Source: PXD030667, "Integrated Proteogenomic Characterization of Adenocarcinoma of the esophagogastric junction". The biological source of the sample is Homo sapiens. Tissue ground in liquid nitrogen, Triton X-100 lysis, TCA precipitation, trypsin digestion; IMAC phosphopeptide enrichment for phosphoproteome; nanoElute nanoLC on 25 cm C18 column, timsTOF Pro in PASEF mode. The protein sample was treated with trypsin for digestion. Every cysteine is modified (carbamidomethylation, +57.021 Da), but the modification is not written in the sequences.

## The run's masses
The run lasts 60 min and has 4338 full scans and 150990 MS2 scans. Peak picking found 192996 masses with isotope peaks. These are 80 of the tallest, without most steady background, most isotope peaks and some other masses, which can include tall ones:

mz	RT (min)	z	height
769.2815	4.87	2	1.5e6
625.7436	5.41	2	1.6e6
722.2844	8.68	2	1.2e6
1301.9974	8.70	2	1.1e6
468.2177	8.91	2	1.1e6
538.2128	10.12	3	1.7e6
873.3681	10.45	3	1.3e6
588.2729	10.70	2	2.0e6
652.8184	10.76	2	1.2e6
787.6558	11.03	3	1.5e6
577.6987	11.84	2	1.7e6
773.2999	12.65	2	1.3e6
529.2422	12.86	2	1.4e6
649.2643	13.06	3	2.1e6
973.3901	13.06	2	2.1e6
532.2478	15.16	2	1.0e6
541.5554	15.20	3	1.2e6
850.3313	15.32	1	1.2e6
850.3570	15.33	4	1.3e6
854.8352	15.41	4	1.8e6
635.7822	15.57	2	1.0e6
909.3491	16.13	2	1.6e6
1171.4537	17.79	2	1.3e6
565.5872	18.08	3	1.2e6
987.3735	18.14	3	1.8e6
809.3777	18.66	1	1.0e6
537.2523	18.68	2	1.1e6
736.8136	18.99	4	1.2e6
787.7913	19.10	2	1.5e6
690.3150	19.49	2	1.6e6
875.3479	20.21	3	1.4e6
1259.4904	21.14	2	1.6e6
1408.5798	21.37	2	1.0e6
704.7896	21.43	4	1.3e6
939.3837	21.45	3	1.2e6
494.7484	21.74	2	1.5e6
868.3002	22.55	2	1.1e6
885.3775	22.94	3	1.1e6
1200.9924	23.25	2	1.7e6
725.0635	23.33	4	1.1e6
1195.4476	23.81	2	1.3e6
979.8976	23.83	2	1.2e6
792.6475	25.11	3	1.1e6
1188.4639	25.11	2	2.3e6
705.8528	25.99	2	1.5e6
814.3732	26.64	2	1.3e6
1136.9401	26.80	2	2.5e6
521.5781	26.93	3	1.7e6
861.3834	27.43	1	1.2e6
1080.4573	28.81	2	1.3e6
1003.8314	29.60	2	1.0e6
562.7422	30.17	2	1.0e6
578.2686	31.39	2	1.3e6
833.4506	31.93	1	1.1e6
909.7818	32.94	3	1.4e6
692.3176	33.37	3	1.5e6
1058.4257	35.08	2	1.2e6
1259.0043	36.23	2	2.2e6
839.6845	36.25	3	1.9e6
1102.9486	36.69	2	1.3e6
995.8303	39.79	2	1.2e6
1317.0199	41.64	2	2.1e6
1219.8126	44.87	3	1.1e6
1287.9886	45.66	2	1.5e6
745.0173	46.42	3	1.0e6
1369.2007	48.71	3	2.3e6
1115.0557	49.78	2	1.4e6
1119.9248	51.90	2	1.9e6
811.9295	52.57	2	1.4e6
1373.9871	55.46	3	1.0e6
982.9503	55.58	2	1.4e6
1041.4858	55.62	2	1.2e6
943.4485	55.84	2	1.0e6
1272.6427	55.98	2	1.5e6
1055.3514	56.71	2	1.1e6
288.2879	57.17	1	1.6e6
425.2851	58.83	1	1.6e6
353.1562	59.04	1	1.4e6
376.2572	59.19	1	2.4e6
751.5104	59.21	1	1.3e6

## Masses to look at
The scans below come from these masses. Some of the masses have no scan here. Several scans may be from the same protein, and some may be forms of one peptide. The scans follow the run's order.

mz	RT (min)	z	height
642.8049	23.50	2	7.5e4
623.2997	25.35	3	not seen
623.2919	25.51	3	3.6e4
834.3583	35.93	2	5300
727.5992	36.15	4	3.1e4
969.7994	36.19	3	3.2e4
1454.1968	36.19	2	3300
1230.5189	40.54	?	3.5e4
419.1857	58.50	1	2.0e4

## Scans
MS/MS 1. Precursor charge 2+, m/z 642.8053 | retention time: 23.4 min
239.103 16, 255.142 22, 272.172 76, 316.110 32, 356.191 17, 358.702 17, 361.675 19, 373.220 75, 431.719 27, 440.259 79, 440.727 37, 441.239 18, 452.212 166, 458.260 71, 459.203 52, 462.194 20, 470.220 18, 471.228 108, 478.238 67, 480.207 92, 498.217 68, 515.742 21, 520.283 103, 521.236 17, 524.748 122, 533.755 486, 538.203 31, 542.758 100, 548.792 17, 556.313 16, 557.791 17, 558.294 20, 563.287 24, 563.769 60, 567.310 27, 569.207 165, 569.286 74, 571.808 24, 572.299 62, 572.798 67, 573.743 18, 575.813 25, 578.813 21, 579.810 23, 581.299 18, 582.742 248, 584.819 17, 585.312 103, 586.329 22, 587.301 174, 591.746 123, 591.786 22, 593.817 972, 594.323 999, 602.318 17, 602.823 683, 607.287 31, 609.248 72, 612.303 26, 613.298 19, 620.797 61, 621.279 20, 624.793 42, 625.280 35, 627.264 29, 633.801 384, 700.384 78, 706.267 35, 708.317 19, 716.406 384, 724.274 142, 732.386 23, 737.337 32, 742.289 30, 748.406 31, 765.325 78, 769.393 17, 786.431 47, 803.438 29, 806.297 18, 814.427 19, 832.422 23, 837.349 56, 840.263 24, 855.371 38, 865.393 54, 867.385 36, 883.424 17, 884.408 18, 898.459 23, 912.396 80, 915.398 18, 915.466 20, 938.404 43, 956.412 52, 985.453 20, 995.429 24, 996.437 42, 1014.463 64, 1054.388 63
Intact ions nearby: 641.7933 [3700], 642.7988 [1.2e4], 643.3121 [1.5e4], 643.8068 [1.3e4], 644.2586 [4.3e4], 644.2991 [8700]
Ions assigned:
594.32 prec-H3PO4++ isotope
593.82 prec-H3PO4++
716.41 y6
633.80 prec-H2O++
569.21 b5
471.23 b5-H3PO4
520.28 y4
912.40 b8
765.33 b7
272.17 y2
373.22 y3
498.22 b9-H2O++
563.77 y9++
865.39 y7-H2O
996.44 b9-NH3
607.29 y10++
995.43 b9-H2O
255.14 y2-NH3
558.29 y10-H3PO4++
915.47 b9-H3PO4
814.43 b8-H3PO4
883.42 y7
356.19 y3-NH3
358.70 y6++
602.32 y5-NH3
Sequence: ASSRS[Phospho]PVFTPR [80%]; ASS[Phospho]RSPVFTPR [15%]
The site of the modification is ambiguous.

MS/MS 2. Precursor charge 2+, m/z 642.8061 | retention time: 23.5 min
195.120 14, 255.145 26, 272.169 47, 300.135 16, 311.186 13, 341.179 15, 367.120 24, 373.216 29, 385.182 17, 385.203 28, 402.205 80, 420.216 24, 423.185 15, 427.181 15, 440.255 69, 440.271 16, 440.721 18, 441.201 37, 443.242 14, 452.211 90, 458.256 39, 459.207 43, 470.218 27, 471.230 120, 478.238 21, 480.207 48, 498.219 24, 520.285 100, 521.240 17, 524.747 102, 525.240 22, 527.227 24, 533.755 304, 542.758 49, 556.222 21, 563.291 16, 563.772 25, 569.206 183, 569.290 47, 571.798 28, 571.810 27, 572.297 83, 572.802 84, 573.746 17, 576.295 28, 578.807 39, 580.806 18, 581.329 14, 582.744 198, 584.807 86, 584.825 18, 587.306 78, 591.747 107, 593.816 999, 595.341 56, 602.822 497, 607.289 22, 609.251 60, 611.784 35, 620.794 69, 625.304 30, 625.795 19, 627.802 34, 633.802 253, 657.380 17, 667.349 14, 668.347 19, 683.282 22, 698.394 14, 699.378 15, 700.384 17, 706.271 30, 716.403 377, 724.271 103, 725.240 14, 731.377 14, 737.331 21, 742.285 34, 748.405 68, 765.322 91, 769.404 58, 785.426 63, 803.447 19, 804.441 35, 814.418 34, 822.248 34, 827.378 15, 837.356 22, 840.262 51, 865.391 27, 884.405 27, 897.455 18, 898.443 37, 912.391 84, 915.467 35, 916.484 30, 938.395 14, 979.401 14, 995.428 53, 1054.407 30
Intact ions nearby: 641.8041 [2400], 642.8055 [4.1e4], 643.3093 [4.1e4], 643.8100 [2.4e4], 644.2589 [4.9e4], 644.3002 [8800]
Ions assigned:
593.82 prec-H3PO4++
716.40 y6
633.80 prec-H2O++
569.21 b5
471.23 b5-H3PO4
520.29 y4
765.32 b7
912.39 b8
402.21 b4
785.43 y7-H3PO4
995.43 b9-H2O
272.17 y2
915.47 b9-H3PO4
814.42 b8-H3PO4
373.22 y3
865.39 y7-H2O
255.15 y2-NH3
563.77 y9++
498.22 b9-H2O++
607.29 y10++
737.33 a7
385.18 b4-NH3
699.38 y6-NH3
667.35 b7-H3PO4
698.39 y6-H2O
Sequence: ASSRS[Phospho]PVFTPR [99%]

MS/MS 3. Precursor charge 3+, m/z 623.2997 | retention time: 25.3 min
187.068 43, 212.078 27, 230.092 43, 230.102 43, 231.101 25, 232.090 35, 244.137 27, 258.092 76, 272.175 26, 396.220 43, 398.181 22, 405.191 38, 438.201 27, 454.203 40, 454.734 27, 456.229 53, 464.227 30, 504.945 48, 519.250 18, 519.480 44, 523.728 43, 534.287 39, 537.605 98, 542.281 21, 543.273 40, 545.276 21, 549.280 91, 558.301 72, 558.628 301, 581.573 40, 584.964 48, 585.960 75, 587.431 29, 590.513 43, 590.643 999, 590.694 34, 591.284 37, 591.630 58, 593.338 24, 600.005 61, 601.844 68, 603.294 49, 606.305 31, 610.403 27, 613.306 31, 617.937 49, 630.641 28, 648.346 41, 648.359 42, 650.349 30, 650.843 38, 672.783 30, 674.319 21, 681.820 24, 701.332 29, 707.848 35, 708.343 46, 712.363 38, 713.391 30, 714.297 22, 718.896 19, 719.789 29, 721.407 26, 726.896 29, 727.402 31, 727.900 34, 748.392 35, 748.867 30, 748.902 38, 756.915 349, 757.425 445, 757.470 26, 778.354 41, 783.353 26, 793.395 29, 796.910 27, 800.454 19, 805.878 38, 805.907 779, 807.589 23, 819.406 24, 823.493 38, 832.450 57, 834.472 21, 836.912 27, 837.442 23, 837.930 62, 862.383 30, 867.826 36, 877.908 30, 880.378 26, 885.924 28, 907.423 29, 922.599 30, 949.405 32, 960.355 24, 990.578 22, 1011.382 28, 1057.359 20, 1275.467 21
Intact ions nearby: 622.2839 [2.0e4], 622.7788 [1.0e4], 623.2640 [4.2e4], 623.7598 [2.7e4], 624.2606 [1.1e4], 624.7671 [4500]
Ions assigned:
590.64 prec-H3PO4+++
805.91 y14++
756.92 y14-H3PO4++
537.61 y14+++
258.09 b2
708.34 y12++ isotope
230.09 a2
707.85 y12++
613.31 y10-NH3++
748.87 y13-NH3++
862.38 b8-NH3
885.92 y15++
244.14 y2-H3PO4
796.91 y14-H2O++
545.28 b10++
674.32 y5-H2O
Sequence: PCPVDGRPPISRPPS[Phospho]R [25%]; PCPVDGRPPIS[Phospho]RPPSR [5%]
The site of the modification is ambiguous.

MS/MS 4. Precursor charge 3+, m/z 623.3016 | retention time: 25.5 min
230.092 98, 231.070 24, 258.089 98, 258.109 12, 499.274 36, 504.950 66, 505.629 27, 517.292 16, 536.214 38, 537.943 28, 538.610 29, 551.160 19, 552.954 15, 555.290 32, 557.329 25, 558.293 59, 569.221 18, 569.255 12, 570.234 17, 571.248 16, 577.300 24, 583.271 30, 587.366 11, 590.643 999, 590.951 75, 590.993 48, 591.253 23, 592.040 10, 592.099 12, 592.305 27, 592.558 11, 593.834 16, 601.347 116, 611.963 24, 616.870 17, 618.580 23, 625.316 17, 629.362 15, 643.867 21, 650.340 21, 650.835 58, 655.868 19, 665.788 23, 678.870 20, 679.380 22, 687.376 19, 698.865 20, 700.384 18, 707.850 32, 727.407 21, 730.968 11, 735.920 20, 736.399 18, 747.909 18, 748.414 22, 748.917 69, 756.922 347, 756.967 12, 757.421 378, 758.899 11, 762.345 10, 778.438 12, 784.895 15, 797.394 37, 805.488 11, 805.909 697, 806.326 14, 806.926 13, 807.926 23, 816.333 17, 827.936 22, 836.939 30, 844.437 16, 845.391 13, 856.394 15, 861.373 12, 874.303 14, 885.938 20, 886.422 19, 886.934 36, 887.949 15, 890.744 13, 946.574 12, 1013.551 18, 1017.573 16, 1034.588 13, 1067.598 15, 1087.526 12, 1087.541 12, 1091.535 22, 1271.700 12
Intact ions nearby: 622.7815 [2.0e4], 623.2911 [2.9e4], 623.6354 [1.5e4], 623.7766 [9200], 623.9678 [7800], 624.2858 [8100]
Ions assigned:
590.64 prec-H3PO4+++
805.91 y14++
757.42 y14-H3PO4++ isotope
756.92 y14-H3PO4++
601.35 y11-H3PO4++
230.09 a2
258.09 b2
590.95 y15+++
536.21 y4
797.39 y14-NH3++
707.85 y12++
836.94 y15-H3PO4++
650.34 y11++
885.94 y15++
Sequence: PCPVDGRPPISRPPS[Phospho]R [50%]; PCPVDGRPPIS[Phospho]RPPSR [10%]
The site of the modification is ambiguous.

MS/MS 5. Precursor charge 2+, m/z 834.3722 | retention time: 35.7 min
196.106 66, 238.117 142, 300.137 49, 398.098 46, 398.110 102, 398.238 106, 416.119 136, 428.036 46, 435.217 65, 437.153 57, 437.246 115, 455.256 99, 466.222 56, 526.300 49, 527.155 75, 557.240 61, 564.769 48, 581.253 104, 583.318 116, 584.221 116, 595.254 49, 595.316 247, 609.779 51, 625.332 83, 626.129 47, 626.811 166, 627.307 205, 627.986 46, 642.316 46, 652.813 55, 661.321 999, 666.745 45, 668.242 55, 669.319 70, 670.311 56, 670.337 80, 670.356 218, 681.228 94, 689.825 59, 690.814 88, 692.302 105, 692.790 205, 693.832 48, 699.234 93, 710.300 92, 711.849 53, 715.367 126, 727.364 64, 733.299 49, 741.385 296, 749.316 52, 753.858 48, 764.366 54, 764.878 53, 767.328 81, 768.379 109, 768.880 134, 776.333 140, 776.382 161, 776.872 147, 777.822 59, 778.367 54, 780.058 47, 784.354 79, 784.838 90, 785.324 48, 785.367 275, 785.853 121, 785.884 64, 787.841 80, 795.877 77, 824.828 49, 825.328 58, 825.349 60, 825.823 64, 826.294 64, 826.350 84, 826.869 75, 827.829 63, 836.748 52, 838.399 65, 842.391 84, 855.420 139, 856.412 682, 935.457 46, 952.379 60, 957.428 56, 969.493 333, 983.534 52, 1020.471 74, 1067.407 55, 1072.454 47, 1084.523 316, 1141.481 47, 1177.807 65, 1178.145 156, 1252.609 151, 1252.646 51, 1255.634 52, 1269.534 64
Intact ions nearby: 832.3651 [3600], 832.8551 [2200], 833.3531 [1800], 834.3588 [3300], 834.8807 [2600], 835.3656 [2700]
Ions assigned:
661.32 y15-H3PO4++
856.41 y10
969.49 y11
1084.52 y12
741.39 y9
785.37 prec-H3PO4++
670.36 y8
627.31 y14++ isotope
626.81 y14++
1252.61 y14
416.12 b3
583.32 y7
398.24 y4
398.11 b3-H2O
455.26 y5
681.23 b6-H2O
699.23 b6
710.30 y15++
838.40 y10-H2O
1067.41 b10-H2O
711.85 y16-H3PO4++
526.30 y6
Sequence: FTS[Phospho]PADLDASGAGPGPK [98%]

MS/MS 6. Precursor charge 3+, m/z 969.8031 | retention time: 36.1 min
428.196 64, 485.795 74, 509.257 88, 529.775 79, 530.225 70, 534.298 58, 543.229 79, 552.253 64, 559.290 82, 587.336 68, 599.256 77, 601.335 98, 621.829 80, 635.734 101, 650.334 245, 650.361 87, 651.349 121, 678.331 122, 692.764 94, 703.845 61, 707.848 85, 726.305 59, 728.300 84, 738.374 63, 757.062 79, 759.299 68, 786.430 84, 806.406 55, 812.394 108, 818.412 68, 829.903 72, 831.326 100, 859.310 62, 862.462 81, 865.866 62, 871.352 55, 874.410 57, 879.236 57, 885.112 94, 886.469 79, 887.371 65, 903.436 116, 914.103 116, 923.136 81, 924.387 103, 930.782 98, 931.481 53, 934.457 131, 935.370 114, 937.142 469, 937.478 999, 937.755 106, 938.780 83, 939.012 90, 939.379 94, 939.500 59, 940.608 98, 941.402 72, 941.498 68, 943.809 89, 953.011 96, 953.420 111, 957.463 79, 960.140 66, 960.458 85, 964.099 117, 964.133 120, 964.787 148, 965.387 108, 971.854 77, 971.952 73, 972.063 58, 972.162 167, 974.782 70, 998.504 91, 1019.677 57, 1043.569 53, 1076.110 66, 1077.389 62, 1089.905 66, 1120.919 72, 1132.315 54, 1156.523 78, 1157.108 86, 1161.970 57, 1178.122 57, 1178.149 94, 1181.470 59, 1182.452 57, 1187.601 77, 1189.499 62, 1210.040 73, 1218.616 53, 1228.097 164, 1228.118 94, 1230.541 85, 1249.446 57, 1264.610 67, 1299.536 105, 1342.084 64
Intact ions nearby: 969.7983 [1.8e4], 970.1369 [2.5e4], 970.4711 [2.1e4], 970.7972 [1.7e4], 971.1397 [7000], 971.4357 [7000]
Ions assigned:
937.48 prec-H3PO4+++ isotope
937.14 prec-H3PO4+++
650.33 y11++
934.46 y16++
964.13 prec-NH3+++
998.50 y17++
707.85 y12++
621.83 y10++
552.25 b5
726.31 b7
1178.12 y22-H3PO4++
1218.62 y22-NH3++
Sequence: SGYFPSSSVKPCPVDGRPPISRPPS[Phospho]R [50%]; SGYFPSSSVKPCPVDGRPPIS[Phospho]RPPSR [35%]
The site of the modification is ambiguous.

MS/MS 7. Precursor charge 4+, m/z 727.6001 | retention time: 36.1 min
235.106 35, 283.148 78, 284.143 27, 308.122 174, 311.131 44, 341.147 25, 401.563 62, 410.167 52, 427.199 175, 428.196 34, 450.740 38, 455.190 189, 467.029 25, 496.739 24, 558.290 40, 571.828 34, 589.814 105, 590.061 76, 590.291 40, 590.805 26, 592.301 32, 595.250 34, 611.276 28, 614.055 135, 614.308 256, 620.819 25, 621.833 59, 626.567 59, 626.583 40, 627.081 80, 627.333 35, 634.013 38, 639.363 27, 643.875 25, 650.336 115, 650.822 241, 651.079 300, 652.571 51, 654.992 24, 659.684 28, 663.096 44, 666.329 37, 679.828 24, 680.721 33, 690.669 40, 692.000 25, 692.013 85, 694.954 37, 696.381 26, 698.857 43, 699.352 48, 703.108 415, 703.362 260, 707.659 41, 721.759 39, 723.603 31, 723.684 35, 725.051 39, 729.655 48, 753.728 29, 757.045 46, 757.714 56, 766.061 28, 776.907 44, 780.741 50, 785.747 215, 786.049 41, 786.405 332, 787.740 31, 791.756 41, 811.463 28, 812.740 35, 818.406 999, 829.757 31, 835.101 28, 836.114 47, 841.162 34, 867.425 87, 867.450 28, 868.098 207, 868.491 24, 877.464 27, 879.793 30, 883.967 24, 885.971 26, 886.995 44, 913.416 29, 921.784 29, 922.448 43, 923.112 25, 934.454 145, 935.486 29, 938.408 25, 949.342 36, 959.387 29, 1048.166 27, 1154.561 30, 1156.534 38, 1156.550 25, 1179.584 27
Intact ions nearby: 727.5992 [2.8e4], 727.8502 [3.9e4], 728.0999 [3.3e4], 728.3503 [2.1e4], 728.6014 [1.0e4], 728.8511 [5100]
Ions assigned:
818.41 y22+++
703.11 prec-H3PO4++++
651.08 y23++++ isotope
703.36 prec-H3PO4++++ isotope
650.82 y23++++
455.19 b4
427.20 a4
308.12 b3
934.45 y16++
650.34 y11++
867.43 y23+++
621.83 y10++
699.35 y12-H2O++ isotope
757.05 y20+++
698.86 y12-H2O++
786.05 y21+++
921.78 y24+++
Sequence: SGYFPSSSVKPCPVDGRPPISRPPS[Phospho]R [50%]; SGYFPSSSVKPCPVDGRPPIS[Phospho]RPPSR [40%]
The site of the modification is ambiguous.

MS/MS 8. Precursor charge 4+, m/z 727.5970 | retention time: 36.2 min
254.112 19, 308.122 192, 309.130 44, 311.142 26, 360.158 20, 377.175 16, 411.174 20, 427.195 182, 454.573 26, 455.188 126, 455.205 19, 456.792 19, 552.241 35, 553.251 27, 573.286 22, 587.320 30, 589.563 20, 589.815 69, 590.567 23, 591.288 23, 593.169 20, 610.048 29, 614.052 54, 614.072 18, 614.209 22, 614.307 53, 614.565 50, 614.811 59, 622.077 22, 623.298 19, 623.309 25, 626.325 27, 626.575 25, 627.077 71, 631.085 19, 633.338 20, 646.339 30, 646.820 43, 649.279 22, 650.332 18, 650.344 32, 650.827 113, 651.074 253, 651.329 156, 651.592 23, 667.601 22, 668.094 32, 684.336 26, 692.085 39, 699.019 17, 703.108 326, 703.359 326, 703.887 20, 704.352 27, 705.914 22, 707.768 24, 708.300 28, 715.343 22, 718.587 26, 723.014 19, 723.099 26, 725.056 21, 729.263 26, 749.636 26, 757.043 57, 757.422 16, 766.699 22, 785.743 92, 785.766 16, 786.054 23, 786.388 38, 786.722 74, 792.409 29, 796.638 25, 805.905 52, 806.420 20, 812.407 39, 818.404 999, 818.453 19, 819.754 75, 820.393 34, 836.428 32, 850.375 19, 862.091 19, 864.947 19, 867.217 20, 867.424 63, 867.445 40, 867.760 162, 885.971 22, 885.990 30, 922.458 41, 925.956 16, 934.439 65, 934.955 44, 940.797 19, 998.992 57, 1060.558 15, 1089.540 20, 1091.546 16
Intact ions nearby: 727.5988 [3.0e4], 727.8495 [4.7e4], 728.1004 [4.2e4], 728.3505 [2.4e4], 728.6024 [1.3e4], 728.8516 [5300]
Ions assigned:
818.40 y22+++
703.11 prec-H3PO4++++
703.36 prec-H3PO4++++ isotope
308.12 b3
427.20 a4
867.76 y23+++ isotope
455.19 b4
786.72 y21+++ 2nd isotope
934.44 y16++
867.42 y23+++
757.04 y20+++
805.91 y14++
786.39 y21+++ isotope
552.24 b5
708.30 b7-H2O
723.10 prec-H2O++++
623.31 y16+++
786.05 y21+++
940.80 y25+++
650.33 y11++
699.02 y18+++
1091.55 y19++
Sequence: SGYFPSSSVKPCPVDGRPPISRPPS[Phospho]R [50%]; SGYFPSSSVKPCPVDGRPPIS[Phospho]RPPSR [40%]
The site of the modification is ambiguous.

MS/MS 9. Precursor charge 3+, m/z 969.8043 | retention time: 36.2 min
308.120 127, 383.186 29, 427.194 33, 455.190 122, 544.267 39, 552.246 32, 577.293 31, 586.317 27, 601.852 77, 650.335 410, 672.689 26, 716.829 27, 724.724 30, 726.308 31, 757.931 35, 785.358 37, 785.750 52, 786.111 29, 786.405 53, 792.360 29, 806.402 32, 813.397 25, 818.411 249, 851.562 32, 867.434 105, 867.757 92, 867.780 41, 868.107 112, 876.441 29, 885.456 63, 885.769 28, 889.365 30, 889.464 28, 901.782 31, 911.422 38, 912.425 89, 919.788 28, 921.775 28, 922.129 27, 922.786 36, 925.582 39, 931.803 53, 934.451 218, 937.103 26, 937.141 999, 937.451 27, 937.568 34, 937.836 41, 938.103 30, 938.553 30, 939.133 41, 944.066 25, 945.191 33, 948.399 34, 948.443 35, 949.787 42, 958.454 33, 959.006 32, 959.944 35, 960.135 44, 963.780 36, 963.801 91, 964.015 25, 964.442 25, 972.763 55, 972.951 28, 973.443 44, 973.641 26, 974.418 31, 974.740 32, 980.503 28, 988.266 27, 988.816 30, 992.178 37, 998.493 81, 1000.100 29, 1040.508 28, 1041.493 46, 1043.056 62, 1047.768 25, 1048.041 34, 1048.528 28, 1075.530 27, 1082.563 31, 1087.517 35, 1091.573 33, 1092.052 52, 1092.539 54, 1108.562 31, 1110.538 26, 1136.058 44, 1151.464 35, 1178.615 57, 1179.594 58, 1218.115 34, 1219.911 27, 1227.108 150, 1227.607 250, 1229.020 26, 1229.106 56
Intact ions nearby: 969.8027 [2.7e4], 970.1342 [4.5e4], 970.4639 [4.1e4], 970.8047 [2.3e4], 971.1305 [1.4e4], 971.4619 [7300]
Ions assigned:
937.14 prec-H3PO4+++
650.34 y11++
1227.61 y22++ isotope
934.45 y16++
1227.11 y22++
308.12 b3
455.19 b4
867.43 y23+++
963.80 prec-H2O+++
912.43 b9
998.49 y17++
885.46 y16-H3PO4++
911.42 b17++
959.94 b18++
1048.04 y18++
1218.12 y22-H2O++
427.19 a4
552.25 b5
726.31 b7
1108.56 b21++
1082.56 y19-H2O++
1040.51 b10
586.32 internal-PSSSVK
Sequence: SGYFPSSSVKPCPVDGRPPISRPPS[Phospho]R [55%]; SGYFPSSSVKPCPVDGRPPIS[Phospho]RPPSR [35%]
The site of the modification is ambiguous.

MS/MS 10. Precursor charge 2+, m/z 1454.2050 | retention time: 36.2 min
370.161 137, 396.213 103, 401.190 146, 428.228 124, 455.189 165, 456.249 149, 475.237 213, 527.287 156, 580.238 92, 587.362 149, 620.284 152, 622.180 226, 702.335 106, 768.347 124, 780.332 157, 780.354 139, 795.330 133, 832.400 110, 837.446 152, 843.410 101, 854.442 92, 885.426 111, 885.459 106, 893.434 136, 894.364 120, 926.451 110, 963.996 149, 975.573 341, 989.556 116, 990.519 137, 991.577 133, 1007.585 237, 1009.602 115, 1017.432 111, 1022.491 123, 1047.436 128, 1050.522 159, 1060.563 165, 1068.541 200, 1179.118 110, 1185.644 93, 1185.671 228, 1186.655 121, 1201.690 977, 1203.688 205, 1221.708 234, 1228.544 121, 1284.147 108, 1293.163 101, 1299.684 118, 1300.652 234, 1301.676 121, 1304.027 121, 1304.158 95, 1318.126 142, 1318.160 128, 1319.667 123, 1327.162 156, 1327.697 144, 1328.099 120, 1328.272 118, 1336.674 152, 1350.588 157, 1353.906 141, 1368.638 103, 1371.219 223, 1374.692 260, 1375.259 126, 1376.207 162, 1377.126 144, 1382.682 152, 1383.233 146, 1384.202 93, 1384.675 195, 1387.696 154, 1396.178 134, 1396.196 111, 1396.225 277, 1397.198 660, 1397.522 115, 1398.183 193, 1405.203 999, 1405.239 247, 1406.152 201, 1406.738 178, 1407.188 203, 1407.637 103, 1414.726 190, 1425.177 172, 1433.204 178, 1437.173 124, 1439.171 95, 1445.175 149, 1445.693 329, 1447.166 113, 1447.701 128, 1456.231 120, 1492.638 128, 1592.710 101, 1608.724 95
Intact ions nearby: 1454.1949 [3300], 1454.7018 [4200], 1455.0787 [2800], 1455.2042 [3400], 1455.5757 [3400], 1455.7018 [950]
Ions assigned:
1405.20 prec-H3PO4++
1201.69 y11-H3PO4
1445.69 prec-NH3++
1300.65 y23++
1068.54 y9-H2O
455.19 b4
456.25 y4
1445.18 prec-H2O++
795.33 b8-H2O
1318.16 b25-H3PO4++
1022.49 b10-H2O
1299.68 y11
885.46 y16-H3PO4++
1608.72 b15
Sequence: SGYFPSSSVKPCPVDGRPPIS[Phospho]RPPSR [50%]; SGYFPSSSVKPCPVDGRPPISRPPS[Phospho]R [5%]
The site of the modification is ambiguous.

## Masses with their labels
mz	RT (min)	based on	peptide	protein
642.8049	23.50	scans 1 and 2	ASSRS[Phospho]PVFTPR	VAV2
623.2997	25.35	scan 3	PCPVDGRPPISRPPS[Phospho]R (only a guess)	VAV2 (or a close relative), if the peptide is right
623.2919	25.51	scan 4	PCPVDGRPPISRPPS[Phospho]R (uncertain)	VAV2 (or a close relative), if the peptide is right
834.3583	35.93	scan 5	FTS[Phospho]PADLDASGAGPGPK	VAV2 (or a close relative)
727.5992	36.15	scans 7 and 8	SGYFPSSSVKPCPVDGRPPISRPPS[Phospho]R (site uncertain)	VAV2 (or a close relative)
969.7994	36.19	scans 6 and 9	SGYFPSSSVKPCPVDGRPPISRPPS[Phospho]R (site uncertain)	VAV2 (or a close relative)
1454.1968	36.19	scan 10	SGYFPSSSVKPCPVDGRPPIS[Phospho]RPPSR (uncertain)	VAV2 (or a close relative), if the peptide is right
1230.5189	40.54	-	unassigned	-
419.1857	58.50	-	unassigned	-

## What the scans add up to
- Scans 1, 2, 5, 6, 7, 8 and 9: 3 peptides of Isoform 3 of Guanine nucleotide exchange factor VAV2 (VAV2, P52735-3). These scans cover residues 564-580, 629-654 and 767-777 of its 839 residues. 2 of the peptides could also come from a close relative. Scans 3, 4 and 10 may belong here too.